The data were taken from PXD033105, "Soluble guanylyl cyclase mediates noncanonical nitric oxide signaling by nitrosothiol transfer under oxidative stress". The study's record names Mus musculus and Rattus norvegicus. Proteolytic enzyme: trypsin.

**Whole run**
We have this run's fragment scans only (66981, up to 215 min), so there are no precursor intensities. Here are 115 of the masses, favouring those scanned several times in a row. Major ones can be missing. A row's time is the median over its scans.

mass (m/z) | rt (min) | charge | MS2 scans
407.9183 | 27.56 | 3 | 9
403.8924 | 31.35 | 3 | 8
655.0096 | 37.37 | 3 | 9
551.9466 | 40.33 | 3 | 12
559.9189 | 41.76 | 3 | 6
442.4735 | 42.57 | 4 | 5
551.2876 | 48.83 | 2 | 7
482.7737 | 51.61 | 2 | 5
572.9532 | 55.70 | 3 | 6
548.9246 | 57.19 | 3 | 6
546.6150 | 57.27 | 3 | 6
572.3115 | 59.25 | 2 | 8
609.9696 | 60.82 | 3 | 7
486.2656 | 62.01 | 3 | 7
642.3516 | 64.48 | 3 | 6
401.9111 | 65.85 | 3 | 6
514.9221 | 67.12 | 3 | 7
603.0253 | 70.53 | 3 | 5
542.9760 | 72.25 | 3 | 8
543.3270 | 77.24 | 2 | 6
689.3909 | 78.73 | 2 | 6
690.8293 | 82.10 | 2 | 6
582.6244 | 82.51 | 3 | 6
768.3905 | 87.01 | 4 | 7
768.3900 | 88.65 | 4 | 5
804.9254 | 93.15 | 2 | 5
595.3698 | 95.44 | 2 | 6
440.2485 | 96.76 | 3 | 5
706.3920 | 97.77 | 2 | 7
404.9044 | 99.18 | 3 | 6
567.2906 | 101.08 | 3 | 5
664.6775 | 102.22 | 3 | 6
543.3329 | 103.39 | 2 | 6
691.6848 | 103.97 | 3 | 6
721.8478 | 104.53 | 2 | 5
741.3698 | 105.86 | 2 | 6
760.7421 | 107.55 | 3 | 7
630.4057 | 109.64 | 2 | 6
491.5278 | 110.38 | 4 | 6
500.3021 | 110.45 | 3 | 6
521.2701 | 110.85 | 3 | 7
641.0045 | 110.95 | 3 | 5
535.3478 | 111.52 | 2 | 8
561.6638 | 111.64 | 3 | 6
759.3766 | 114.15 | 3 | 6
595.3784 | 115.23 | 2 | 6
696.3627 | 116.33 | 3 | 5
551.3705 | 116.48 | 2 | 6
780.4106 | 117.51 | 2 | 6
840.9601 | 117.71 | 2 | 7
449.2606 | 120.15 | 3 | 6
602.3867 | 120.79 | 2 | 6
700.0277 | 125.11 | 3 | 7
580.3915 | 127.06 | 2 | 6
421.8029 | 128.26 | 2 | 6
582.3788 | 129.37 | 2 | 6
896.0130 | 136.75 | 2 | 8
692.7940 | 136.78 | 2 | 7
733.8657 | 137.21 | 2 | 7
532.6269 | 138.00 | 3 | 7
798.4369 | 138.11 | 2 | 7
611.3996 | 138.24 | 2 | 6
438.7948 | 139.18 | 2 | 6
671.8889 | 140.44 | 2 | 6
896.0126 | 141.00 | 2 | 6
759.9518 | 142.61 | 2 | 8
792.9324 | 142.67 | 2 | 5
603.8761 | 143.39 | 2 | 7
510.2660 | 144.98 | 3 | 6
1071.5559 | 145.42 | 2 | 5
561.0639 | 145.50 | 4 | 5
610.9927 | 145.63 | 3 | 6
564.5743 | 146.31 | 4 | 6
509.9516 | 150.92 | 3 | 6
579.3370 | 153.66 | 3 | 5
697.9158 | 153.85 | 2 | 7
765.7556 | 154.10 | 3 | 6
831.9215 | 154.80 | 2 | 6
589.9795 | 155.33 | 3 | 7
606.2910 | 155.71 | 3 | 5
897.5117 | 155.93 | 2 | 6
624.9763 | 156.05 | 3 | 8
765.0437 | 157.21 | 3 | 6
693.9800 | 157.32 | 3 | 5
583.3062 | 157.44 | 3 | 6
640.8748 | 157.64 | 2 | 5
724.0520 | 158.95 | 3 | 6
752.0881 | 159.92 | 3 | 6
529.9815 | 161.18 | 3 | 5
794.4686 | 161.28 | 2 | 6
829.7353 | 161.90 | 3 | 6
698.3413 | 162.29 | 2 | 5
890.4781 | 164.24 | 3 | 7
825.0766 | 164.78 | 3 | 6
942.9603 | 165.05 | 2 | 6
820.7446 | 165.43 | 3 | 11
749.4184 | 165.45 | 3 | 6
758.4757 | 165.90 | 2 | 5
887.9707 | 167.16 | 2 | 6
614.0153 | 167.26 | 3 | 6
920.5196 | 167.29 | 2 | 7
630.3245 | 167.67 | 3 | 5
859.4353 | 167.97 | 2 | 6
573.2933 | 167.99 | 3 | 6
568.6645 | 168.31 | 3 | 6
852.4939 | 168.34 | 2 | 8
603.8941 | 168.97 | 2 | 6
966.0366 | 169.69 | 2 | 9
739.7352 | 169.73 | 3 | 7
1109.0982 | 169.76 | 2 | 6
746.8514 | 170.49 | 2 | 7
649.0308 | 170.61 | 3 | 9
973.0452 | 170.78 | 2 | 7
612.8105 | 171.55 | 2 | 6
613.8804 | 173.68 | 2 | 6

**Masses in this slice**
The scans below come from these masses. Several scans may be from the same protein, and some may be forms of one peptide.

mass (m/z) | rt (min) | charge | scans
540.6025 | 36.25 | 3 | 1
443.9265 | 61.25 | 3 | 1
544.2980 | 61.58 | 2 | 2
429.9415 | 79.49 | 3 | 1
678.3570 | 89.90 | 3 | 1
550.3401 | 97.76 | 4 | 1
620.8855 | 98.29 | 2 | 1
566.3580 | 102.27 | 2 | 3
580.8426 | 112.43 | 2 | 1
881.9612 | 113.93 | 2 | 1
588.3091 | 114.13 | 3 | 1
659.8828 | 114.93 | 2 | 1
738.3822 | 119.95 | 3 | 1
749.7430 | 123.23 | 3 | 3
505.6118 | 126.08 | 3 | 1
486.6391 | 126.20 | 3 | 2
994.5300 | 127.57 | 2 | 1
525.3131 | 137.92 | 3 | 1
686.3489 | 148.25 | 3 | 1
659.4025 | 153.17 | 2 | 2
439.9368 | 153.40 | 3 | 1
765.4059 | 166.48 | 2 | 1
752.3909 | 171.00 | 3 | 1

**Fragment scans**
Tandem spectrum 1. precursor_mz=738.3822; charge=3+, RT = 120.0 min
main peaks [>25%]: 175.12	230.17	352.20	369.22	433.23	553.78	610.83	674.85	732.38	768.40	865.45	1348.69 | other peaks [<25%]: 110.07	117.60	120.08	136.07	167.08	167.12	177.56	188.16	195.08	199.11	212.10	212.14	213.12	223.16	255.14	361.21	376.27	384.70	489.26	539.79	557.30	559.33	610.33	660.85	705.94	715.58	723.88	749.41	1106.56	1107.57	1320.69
ID: [+229.1629]-RSFEVEEIEPPNSTPPR (0.99)
Protein: Septin-9 (Septin9, Q9QZR6, Rattus norvegicus)
Assigned peaks:
mz,ion
120.08,F immonium
175.12,y1
199.11,internal TP
212.10,internal PN
230.17,intact tag
255.14,y2-NH3
352.20,y3-NH3
369.22,y3
384.70,y7++
433.23,y8++
489.26,b6++
553.78,b7++
557.30,y5
610.33,b8++
674.85,b9++
732.38,prec-H2O+++
749.41,b4
768.40,y7
865.45,y8
1106.56,b7
1107.57,y10
1320.69,a9
1348.69,b9

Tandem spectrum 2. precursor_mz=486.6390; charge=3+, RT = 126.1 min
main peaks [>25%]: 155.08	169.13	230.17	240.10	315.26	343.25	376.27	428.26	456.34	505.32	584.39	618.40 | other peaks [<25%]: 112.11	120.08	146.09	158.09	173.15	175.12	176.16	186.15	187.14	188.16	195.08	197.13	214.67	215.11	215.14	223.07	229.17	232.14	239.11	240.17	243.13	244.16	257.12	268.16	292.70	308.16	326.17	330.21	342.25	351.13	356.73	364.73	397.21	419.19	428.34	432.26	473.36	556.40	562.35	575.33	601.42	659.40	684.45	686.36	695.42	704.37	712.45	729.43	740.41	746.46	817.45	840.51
ID: [+229.1629]-LIQQQLEK[+229.1629] (0.99)
Protein: Signal recognition particle receptor subunit beta (Srprb, Q4FZX7, Rattus norvegicus)
Assigned peaks:
mz,ion
215.14,internal LE-CO
230.17,intact tag
243.13,internal LE
244.16,y2-H2O++
257.12,internal QQ
315.26,a1
343.25,b1
364.73,y4-H2O++
376.27,y1
428.34,a2
456.34,b2
505.32,y2
556.40,a3
584.39,b3
618.40,y3
684.45,a4
695.42,b4-NH3
712.45,b4
729.43,y4-NH3
746.46,y4
840.51,b5

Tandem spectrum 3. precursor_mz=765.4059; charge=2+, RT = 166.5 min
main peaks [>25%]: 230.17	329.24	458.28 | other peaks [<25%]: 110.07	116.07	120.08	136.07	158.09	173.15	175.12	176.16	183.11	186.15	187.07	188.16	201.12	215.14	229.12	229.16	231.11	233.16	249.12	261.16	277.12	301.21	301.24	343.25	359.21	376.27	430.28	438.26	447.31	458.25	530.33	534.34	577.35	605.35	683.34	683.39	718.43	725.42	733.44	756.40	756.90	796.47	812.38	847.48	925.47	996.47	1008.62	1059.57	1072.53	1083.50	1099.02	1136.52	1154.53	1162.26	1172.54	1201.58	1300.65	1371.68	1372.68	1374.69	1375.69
ID: [+229.1629]-VEFLEC[+45.9877]SAK[+229.1629] (0.99)
Protein: Signal recognition particle receptor subunit beta (Srprb, Q4FZX7, Rattus norvegicus)
Assigned peaks:
mz,ion
120.08,F immonium
230.17,intact tag
233.16,internal FL-CO
249.12,internal EF-CO
261.16,internal FL
277.12,internal EF
301.24,a1
329.24,b1
376.27,y1
430.28,a2
447.31,y2
458.28,b2
534.34,y3
577.35,a3
605.35,b3
683.34,y4
718.43,b4
756.40,prec-H2O++
756.90,prec-NH3++
812.38,y5
847.48,b5
925.47,y6
996.47,b6
1072.53,y7
1083.50,b7
1136.52,b8-H2O
1154.53,b8
1201.58,y8

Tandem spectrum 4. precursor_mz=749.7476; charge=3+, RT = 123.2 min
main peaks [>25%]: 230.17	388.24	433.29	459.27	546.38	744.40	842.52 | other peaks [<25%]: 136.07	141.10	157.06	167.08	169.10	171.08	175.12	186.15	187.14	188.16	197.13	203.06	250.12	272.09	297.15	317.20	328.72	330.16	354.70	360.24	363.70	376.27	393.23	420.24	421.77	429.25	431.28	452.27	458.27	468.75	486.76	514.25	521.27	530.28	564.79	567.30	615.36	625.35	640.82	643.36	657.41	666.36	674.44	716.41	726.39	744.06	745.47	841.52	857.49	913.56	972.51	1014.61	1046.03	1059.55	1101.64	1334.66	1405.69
ID: [+229.1629]-SAAPSTLDSSSTAPAQLGK[+229.1629] (0.90)
Protein: Signal recognition particle receptor subunit beta (Srprb, Q4FZX7, Rattus norvegicus)
Assigned peaks:
mz,ion
141.10,internal AP-CO
169.10,internal AP
203.06,internal DS
230.17,intact tag
297.15,internal PAQ
317.20,b1
330.16,internal TLD
360.24,a2
376.27,y1
388.24,b2
421.77,y6++
431.28,a3
433.29,y2
459.27,b3
514.25,internal PSTLD
546.38,y3
615.36,a5
625.35,b5-H2O
643.36,b5
657.41,y4-NH3
674.44,y4
716.41,a6
726.39,b6-H2O
744.06,prec-NH3+++
744.40,b6
745.47,y5
842.52,y6
857.49,b7
913.56,y7
972.51,b8
1014.61,y8
1059.55,b9
1101.64,y9
1334.66,b12
1405.69,b13

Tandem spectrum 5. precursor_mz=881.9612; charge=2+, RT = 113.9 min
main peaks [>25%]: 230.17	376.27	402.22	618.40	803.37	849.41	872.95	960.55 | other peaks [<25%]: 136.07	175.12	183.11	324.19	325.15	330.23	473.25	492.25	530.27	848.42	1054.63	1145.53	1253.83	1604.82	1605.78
ID: [+229.1629]-GDAGSADVQDLEK[+229.1629] (0.99)
Protein: Signal recognition particle receptor subunit beta (Srprb, Q4FZX7, Rattus norvegicus)
Assigned peaks:
mz,ion
230.17,intact tag
376.27,y1
402.22,b2
473.25,b3
530.27,b4
618.40,y3
803.37,b7
872.95,prec-H2O++
960.55,y6
1145.53,b10

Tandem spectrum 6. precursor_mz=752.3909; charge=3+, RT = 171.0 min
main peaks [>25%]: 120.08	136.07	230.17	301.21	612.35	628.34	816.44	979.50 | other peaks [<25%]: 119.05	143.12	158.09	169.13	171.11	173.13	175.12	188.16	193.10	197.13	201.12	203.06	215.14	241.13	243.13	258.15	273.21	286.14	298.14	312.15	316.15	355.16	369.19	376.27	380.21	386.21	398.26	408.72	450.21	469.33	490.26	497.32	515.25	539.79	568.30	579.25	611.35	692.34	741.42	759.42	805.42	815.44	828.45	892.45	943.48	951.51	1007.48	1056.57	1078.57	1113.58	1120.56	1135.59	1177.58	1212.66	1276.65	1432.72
ID: [+229.1629]-APVDFGYVGIDSILEQM[+15.9949]R (0.99)
Protein: Septin-9 (Septin9, Q9QZR6, Rattus norvegicus)
Assigned peaks:
mz,ion
120.08,F immonium
136.07,Y immonium
143.12,internal GI-CO
158.09,y1-NH3
169.13,internal PV-CO
171.11,internal GI
173.13,internal SI-CO
175.12,y1
197.13,internal PV
201.12,internal SI
203.06,internal DS
215.14,internal LE-CO
230.17,intact tag
243.13,internal LE
258.15,y2-CH4SO
273.21,a1
286.14,internal GID
298.14,internal IDS-H2O
301.21,b1
312.15,internal PVD
316.15,internal IDS
386.21,y3-CH4SO
398.26,b2
450.21,y3
469.33,a3
497.32,b3
515.25,y4-CH4SO
579.25,y4
612.35,b4
628.34,y5-CH4SO
692.34,y5
741.42,y6-CH4SO
759.42,b5
805.42,y6
816.44,b6
828.45,y7-CH4SO
892.45,y7
943.48,y8-CH4SO
951.51,a7
979.50,b7
1007.48,y8
1056.57,y9-CH4SO
1078.57,b8
1113.58,y10-CH4SO
1120.56,y9
1135.59,b9
1177.58,y10
1212.66,y11-CH4SO
1276.65,y11
1432.72,b12-H2O

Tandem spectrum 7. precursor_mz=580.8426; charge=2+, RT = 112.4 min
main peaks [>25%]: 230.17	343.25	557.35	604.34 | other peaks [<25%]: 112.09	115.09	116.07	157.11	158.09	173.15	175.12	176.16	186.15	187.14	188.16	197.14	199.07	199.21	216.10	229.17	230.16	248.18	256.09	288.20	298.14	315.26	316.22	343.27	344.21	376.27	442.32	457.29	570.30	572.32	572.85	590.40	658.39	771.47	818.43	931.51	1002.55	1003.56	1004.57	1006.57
ID: [+229.1629]-LVDTLSQR (0.99)
Protein: Septin-9 (Septin9, Q9QZR6, Rattus norvegicus)
Assigned peaks:
mz,ion
112.09,R-NH3 immonium
157.11,y1-H2O
158.09,y1-NH3
175.12,y1
216.10,internal SQ
230.17,intact tag
315.26,a1
343.25,b1
442.32,b2
557.35,b3
604.34,y5
658.39,b4
771.47,b5
818.43,y7

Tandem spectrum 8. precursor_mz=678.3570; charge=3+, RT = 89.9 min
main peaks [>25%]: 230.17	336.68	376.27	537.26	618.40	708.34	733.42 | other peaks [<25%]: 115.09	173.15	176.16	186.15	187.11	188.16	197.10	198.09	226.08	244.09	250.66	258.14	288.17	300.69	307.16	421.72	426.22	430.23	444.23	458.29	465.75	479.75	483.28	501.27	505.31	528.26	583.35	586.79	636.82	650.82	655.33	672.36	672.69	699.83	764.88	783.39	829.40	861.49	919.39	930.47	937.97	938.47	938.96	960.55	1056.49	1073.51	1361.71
Compared with scan 5, this peptide measures about 270.14 Da heavier. Shared peaks include scan 5's y1, y3 and y6. Moved by the same mass: that scan's b2 to 672.36 (b5 here), b7 to 1073.51 (b10 here).
ID: [+229.1629]-GGRGDAGSADVQDLEK[+229.1629] (0.99)
Protein: Signal recognition particle receptor subunit beta (Srprb, Q4FZX7, Rattus norvegicus)
Assigned peaks:
mz,ion
230.17,intact tag
244.09,internal QD
250.66,b3++
336.68,b5++
376.27,y1
444.23,b8++
479.75,b9++
483.28,b3-NH3
505.31,y2
528.26,b10-H2O++
537.26,b10++
586.79,b11++
618.40,y3
650.82,b12++
655.33,b5-NH3
672.36,b5
672.69,prec-NH3+++
708.34,b13++
733.42,y4
764.88,b14++
783.39,b7-NH3
829.40,b15++
861.49,y5
960.55,y6
1056.49,b10-NH3
1073.51,b10
1361.71,y11

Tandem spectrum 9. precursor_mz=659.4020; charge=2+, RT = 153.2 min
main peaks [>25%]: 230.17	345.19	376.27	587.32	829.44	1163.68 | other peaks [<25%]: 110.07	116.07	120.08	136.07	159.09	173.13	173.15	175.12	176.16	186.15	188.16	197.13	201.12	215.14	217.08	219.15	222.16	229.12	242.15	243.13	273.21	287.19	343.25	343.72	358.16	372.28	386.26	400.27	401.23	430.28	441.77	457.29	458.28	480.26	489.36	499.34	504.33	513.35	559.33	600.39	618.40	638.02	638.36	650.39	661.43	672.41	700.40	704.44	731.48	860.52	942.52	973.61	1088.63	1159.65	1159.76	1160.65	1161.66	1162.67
ID: [+229.1629]-DLELEIK[+229.1629] (0.99)
Protein: Nebulette (Nebl, D4A164, Rattus norvegicus)
Assigned peaks:
mz,ion
215.14,internal LE-CO
230.17,intact tag
243.13,internal LE
345.19,b1
376.27,y1
430.28,a2
458.28,b2
489.36,y2
559.33,a3
587.32,b3
600.39,y3-H2O
618.40,y3
650.39,prec-H2O++
672.41,a4
700.40,b4
731.48,y4
829.44,b5
860.52,y5
942.52,b6
973.61,y6

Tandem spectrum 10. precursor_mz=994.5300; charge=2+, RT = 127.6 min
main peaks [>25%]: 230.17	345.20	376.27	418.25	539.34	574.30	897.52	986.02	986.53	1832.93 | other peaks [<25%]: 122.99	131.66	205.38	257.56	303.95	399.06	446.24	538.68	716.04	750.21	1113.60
ID: [+229.1629]-DTQTSITDSSAIYK[+229.1629] (0.99)
Protein: Signal recognition particle receptor subunit beta (Srprb, Q4FZX7, Rattus norvegicus)
Assigned peaks:
mz,ion
230.17,intact tag
345.20,b1
376.27,y1
418.25,a2
446.24,b2
539.34,y2
574.30,b3
897.52,y6
986.02,prec-NH3++
986.53,prec-NH3++ iso1
1113.60,y8

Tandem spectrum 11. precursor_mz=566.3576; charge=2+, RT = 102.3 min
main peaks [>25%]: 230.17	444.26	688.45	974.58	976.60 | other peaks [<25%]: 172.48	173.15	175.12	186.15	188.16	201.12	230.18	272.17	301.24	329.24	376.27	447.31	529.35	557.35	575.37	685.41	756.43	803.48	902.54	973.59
ID: [+229.1629]-VDLAGAK[+229.1629] (0.98)
Protein: Septin-9 (Septin9, Q9QZR6, Rattus norvegicus)
Assigned peaks:
mz,ion
230.17,intact tag
301.24,a1
329.24,b1
376.27,y1
444.26,b2
447.31,y2
529.35,a3
557.35,b3
575.37,y4
685.41,b5
688.45,y5
803.48,y6

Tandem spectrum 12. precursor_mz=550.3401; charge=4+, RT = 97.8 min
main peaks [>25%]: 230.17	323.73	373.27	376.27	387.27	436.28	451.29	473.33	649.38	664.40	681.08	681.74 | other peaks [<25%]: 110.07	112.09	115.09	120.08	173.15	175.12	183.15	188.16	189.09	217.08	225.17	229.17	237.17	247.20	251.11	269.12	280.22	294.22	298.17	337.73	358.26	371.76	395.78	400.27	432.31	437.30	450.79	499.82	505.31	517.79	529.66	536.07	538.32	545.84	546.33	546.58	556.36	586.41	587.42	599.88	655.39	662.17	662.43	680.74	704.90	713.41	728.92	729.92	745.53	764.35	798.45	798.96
ID: [+229.1629]-K[+229.1629]SVQPISEERIPK[+229.1629] (0.99)
Protein: Septin-9 (Septin9, Q9QZR6, Rattus norvegicus)
Assigned peaks:
mz,ion
112.09,R-NH3 immonium
189.09,internal SE-CO
217.08,internal SE
230.17,intact tag
237.17,y2++
294.22,b1++
298.17,internal PIS
337.73,b2++
358.26,y1-H2O
371.76,y4++
376.27,y1
387.27,b3++
436.28,y5++
451.29,b4++
473.33,y2
499.82,b5++
538.32,b10+++
545.84,prec-H2O++++
556.36,b6++
586.41,y3
587.42,b1
599.88,b7++
649.38,y9++
655.39,b8-H2O++
664.40,b8++
704.90,y10-NH3++
713.41,y10++
728.92,b9++
745.53,a3
798.45,b10-NH3++
798.96,b10-NH3++ iso1

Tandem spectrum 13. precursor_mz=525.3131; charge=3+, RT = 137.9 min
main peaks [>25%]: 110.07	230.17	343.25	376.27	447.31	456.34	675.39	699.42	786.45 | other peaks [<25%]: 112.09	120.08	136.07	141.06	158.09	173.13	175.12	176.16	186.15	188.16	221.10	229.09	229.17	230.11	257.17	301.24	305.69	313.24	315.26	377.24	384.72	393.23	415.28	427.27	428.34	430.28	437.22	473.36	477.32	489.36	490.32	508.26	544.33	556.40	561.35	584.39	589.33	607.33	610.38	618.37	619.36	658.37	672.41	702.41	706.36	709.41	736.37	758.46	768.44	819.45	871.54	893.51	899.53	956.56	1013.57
ID: [+229.1629]-LLQDSLGGNAK[+229.1629] (0.99)
Protein: Kinesin-like protein KIF3C (Kif3c, O55165, Rattus norvegicus) (or a close relative)
Assigned peaks:
mz,ion
229.09,internal GGN
230.17,intact tag
315.26,a1
343.25,b1
376.27,y1
428.34,a2
430.28,y2-NH3
447.31,y2
456.34,b2
544.33,y3-NH3
556.40,a3
561.35,y3
584.39,b3
618.37,y4
658.37,y5-NH3
675.39,y5
699.42,b4
758.46,a5
768.44,b5-H2O
786.45,b5
871.54,a6
899.53,b6
956.56,b7
1013.57,b8

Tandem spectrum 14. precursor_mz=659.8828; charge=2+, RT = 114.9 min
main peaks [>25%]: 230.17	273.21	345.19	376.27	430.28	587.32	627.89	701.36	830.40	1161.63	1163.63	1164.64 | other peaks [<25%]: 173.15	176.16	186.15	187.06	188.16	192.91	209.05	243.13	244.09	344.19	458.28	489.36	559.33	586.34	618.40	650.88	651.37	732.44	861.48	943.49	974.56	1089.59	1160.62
ID: [+229.1629]-DLENEIK[+229.1629] (0.95); alternatively [+229.1629]-DIENELK[+229.1629] (0.05)
Protein: Nebulette (Nebl, D4A164, Rattus norvegicus)
Assigned peaks, taking the likeliest candidate:
mz,ion
230.17,intact tag
243.13,internal LE
244.09,internal EN
345.19,b1
376.27,y1
430.28,a2
458.28,b2
489.36,y2
559.33,a3
587.32,b3
618.40,y3
650.88,prec-H2O++
651.37,prec-NH3++
701.36,b4
732.44,y4
830.40,b5
861.48,y5
943.49,b6
974.56,y6

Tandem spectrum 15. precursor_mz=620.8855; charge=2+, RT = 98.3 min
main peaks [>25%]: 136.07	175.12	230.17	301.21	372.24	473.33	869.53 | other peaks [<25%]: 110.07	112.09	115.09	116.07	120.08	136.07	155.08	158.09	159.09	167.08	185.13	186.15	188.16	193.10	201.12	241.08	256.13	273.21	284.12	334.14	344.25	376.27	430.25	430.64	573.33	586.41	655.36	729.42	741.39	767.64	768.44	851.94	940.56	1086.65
ID: [+229.1629]-AAPGELPK[+229.1629] (0.99)
Protein: Kinesin-like protein KIF3C (Kif3c, O55165, Rattus norvegicus)
Assigned peaks:
mz,ion
155.08,internal PG
230.17,intact tag
273.21,a1
284.12,internal PGE
301.21,b1
344.25,a2
372.24,b2
376.27,y1
473.33,y2
586.41,y3
655.36,b5
768.44,b6
869.53,y6
940.56,y7

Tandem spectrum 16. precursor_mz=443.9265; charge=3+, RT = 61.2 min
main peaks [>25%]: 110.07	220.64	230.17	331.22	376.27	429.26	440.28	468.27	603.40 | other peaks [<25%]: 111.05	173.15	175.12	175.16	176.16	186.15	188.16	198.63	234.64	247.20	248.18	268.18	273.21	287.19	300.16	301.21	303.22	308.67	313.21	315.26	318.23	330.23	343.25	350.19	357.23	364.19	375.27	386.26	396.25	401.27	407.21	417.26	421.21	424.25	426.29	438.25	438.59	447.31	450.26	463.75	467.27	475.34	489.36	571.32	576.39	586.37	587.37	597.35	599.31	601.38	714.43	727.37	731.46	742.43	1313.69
ID: [+229.1629]-THMQNIK[+229.1629] (0.99)
Protein: Septin-9 (Septin9, Q9QZR6, Rattus norvegicus)
Assigned peaks:
mz,ion
110.07,H immonium
230.17,intact tag
234.64,b2++
300.16,b3++
303.22,a1
331.22,b1
364.19,b4++
376.27,y1
421.21,b5++
438.25,prec-NH3+++
438.59,prec-NH3+++ iso1
440.28,a2
450.26,b2-H2O
468.27,b2
489.36,y2
571.32,a3
586.37,y3-NH3
599.31,b3
603.40,y3
714.43,y4-NH3
727.37,b4
731.46,y4

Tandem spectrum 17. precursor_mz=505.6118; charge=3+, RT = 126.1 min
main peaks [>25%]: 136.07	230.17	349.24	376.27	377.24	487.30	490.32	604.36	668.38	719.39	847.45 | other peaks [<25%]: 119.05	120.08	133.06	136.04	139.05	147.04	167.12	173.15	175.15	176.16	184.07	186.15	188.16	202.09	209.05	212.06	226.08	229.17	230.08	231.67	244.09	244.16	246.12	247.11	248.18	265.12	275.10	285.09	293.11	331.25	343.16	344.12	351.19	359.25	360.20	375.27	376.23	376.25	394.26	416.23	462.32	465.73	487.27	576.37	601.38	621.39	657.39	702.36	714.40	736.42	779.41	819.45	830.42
ID: [+229.1629]-FINDQYEK[+229.1629] (0.99)
Protein: Septin-9 (Septin9, Q9QZR6, Rattus norvegicus)
Assigned peaks:
mz,ion
120.08,F immonium
136.07,Y immonium
230.08,internal ND
230.17,intact tag
244.09,internal DQ
244.16,y2-H2O++
265.12,internal YE-CO
275.10,internal YE-H2O
293.11,internal YE
343.16,internal IND
349.24,a1
359.25,y1-NH3
376.27,y1
377.24,b1
462.32,a2
487.30,y2-H2O
490.32,b2
576.37,a3
604.36,b3
668.38,y3
702.36,b4-NH3
719.39,b4
779.41,y4-NH3
819.45,a5
830.42,b5-NH3
847.45,b5

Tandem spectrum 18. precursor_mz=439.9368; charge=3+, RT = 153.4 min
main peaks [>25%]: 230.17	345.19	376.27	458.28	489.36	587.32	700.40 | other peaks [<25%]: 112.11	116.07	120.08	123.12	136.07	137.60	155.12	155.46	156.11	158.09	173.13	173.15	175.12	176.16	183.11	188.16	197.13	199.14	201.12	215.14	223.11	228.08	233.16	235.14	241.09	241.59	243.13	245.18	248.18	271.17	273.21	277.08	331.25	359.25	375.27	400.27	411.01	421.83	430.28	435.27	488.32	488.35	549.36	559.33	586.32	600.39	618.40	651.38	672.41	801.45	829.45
The same neutral mass as scan 9, in a different charge state and at about the same time. Recurring here: that scan's b1, b2, b3, b4, b5, y1, y2 and y3.
ID: [+229.1629]-DLELEIK[+229.1629] (0.99)
Protein: Nebulette (Nebl, D4A164, Rattus norvegicus)
Assigned peaks:
mz,ion
215.14,internal LE-CO
230.17,intact tag
243.13,internal LE
245.18,y2++
345.19,b1
359.25,y1-NH3
376.27,y1
430.28,a2
458.28,b2
489.36,y2
559.33,a3
587.32,b3
600.39,y3-H2O
618.40,y3
672.41,a4
700.40,b4
801.45,a5
829.45,b5

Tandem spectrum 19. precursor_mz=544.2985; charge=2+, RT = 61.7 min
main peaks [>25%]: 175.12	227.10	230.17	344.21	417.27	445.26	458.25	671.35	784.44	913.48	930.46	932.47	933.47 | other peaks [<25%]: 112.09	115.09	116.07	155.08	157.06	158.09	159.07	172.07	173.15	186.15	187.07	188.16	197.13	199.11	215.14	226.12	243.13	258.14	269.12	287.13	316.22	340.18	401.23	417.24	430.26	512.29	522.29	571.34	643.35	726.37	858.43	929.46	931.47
ID: [+229.1629]-NTPEIER (0.85); alternatively [+229.1629]-NTPELER (0.05)
Protein: Nebulette (Nebl, D4A164, Rattus norvegicus)
Assigned peaks, taking the likeliest candidate:
mz,ion
112.09,R-NH3 immonium
158.09,y1-NH3
175.12,y1
199.11,internal TP
215.14,internal EI-CO
227.10,internal PE
230.17,intact tag
243.13,internal EI
287.13,y2-NH3
316.22,a1
340.18,internal PEI
344.21,b1
417.24,y3
417.27,a2
445.26,b2
671.35,b4
726.37,y6-H2O
784.44,b5
913.48,b6

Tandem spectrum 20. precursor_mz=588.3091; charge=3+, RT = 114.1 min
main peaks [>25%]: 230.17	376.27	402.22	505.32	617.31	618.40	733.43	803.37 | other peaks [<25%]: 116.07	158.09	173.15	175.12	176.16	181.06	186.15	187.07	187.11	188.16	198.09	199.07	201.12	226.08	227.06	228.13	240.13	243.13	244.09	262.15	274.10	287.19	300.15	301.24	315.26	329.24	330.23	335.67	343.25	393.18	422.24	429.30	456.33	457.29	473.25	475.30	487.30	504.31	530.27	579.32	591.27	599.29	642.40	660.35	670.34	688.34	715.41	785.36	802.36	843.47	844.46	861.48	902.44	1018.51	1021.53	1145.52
The same neutral mass as scan 5, at another charge and at about the same time. Shared peaks include scan 5's b2, b3, b4, b7, b10, y1 and y3.
ID: [+229.1629]-GDAGSADVQDLEK[+229.1629] (0.99)
Protein: Signal recognition particle receptor subunit beta (Srprb, Q4FZX7, Rattus norvegicus)
Assigned peaks:
mz,ion
187.07,internal DA
228.13,internal VQ
230.17,intact tag
243.13,internal LE
244.09,internal QD
274.10,internal SAD
287.19,b1
376.27,y1
402.22,b2
422.24,y5-H2O++
473.25,b3
487.30,y2-H2O
505.32,y2
530.27,b4
599.29,b5-H2O
617.31,b5
618.40,y3
660.35,a6
670.34,b6-H2O
688.34,b6
715.41,y4-H2O
733.43,y4
785.36,b7-H2O
803.37,b7
843.47,y5-H2O
844.46,y5-NH3
861.48,y5
902.44,b8
1145.52,b10

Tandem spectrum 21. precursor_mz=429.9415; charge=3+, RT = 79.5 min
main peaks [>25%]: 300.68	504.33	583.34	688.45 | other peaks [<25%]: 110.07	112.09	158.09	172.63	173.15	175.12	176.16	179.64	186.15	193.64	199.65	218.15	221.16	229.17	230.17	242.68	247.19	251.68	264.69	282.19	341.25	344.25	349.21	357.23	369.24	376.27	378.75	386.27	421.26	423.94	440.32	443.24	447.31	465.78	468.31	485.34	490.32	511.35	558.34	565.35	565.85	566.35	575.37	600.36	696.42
Compared with scan 11, this peptide measures about 156.10 Da heavier. Recurring here: scan 11's y1, y2, y4 and y5. Moved by the same mass: scan 11's b1 to 485.34 (b2 here), b2 to 600.36 (b3 here).
ID: [+229.1629]-RVDLAGAK[+229.1629] (0.99)
Protein: Septin-9 (Septin9, Q9QZR6, Rattus norvegicus)
Assigned peaks:
mz,ion
112.09,R-NH3 immonium
193.64,b1++
230.17,intact tag
300.68,b3++
357.23,b4++
376.27,y1
386.27,b1
421.26,b6++
423.94,prec-H2O+++
447.31,y2
468.31,b2-NH3
485.34,b2
504.33,y3
558.34,y4-NH3
575.37,y4
583.34,b3-NH3
600.36,b3
688.45,y5
696.42,b4-NH3

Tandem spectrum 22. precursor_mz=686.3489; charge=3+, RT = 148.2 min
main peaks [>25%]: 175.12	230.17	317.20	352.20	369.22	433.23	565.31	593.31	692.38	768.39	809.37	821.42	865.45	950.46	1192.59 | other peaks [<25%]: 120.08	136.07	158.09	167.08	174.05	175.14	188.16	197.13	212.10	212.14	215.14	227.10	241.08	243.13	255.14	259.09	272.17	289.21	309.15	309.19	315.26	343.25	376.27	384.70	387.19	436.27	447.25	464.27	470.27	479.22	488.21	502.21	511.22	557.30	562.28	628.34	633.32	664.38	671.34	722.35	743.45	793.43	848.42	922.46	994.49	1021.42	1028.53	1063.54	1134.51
Relative to scan 1, this peptide measures about 156.10 Da lighter. Shared peaks include that scan's y1, y3, y5, y7, y7++, y8 and y8++. Shifted by that mass: that scan's b4 to 593.31 (b3 here), b7 to 950.46 (b6 here), b9 to 1192.59 (b8 here).
ID: [+229.1629]-SFEVEEIEPPNSTPPR (0.99)
Protein: Septin-9 (Septin9, Q9QZR6, Rattus norvegicus)
Assigned peaks:
mz,ion
120.08,F immonium
158.09,y1-NH3
175.12,y1
212.10,internal PN
215.14,internal EI-CO
227.10,internal EP
230.17,intact tag
241.08,internal EE-H2O
243.13,internal EI
255.14,y2-NH3
259.09,internal EE
272.17,y2
289.21,a1
309.15,internal PPN
317.20,b1
352.20,y3-NH3
369.22,y3
384.70,y7++
433.23,y8++
436.27,a2
464.27,b2
470.27,y4
557.30,y5
565.31,a3
593.31,b3
664.38,a4
671.34,y6
692.38,b4
768.39,y7
793.43,a5
821.42,b5
848.42,y8-NH3
865.45,y8
922.46,a6
950.46,b6
994.49,y9
1063.54,b7
1192.59,b8

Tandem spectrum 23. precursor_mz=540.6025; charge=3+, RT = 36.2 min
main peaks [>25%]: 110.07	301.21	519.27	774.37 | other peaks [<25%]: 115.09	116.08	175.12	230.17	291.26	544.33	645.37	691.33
ID: [+229.1629]-AVGSTHM[+15.9949]NEVSSR (0.90)
Protein: Kinesin-like protein KIF3C (Kif3c, O55165, Rattus norvegicus)
Assigned peaks:
mz,ion
110.07,H immonium
175.12,y1
230.17,intact tag
301.21,b1
519.27,prec-CH4SO+++
544.33,b4
645.37,b5
691.33,y6
774.37,y7-CH4SO

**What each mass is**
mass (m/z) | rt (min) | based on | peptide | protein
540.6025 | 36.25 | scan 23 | [+229.1629]-AVGSTHM[+15.9949]NEVSSR | Kif3c
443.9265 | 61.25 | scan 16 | [+229.1629]-THMQNIK[+229.1629] | Septin9
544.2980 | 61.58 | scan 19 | [+229.1629]-NTPEIER | Nebl
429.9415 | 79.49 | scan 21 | [+229.1629]-RVDLAGAK[+229.1629] | Septin9
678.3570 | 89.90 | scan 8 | [+229.1629]-GGRGDAGSADVQDLEK[+229.1629] | Srprb
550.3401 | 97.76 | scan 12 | [+229.1629]-K[+229.1629]SVQPISEERIPK[+229.1629] | Septin9
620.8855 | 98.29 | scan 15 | [+229.1629]-AAPGELPK[+229.1629] | Kif3c
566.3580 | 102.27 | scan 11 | [+229.1629]-VDLAGAK[+229.1629] | Septin9
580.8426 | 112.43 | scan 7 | [+229.1629]-LVDTLSQR | Septin9
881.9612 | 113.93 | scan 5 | [+229.1629]-GDAGSADVQDLEK[+229.1629] | Srprb
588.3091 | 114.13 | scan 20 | [+229.1629]-GDAGSADVQDLEK[+229.1629] | Srprb
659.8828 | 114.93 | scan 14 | [+229.1629]-DLENEIK[+229.1629] | Nebl
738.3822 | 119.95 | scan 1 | [+229.1629]-RSFEVEEIEPPNSTPPR | Septin9
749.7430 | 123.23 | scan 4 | [+229.1629]-SAAPSTLDSSSTAPAQLGK[+229.1629] | Srprb
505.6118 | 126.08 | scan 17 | [+229.1629]-FINDQYEK[+229.1629] | Septin9
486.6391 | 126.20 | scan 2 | [+229.1629]-LIQQQLEK[+229.1629] | Srprb
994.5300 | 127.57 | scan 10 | [+229.1629]-DTQTSITDSSAIYK[+229.1629] | Srprb
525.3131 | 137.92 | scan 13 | [+229.1629]-LLQDSLGGNAK[+229.1629] | Kif3c (or a close relative)
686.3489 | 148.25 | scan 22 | [+229.1629]-SFEVEEIEPPNSTPPR | Septin9
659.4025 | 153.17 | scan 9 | [+229.1629]-DLELEIK[+229.1629] | Nebl
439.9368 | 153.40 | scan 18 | [+229.1629]-DLELEIK[+229.1629] | Nebl
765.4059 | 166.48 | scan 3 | [+229.1629]-VEFLEC[+45.9877]SAK[+229.1629] | Srprb
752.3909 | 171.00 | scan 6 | [+229.1629]-APVDFGYVGIDSILEQM[+15.9949]R | Septin9

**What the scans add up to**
- Scans 1, 6, 7, 11, 12, 16, 17, 21 and 22: 9 peptides of Septin-9 (Septin9, Q9QZR6, Rattus norvegicus). These scans cover residues 11-27, 59-66, 74-81, 252-269, 306-318, 362-369 and 522-528 of its 564 residues.
- Scans 2, 3, 4, 5, 8, 10 and 20: 6 peptides of Signal recognition particle receptor subunit beta (Srprb, Q4FZX7, Rattus norvegicus). These scans cover residues 89-102, 190-197, 207-225 and 239-263 of its 269 residues.
- Scans 9, 14, 18 and 19: 3 peptides of Nebulette (Nebl, D4A164, Rattus norvegicus). These scans cover residues 427-433, 464-470 and 619-625 of its 1013 residues.
- Scans 13, 15 and 23: 3 peptides of Kinesin-like protein KIF3C (Kif3c, O55165, Rattus norvegicus). These scans cover residues 49-56, 203-215 and 327-337 of its 796 residues. 1 of the peptides could also come from a close relative.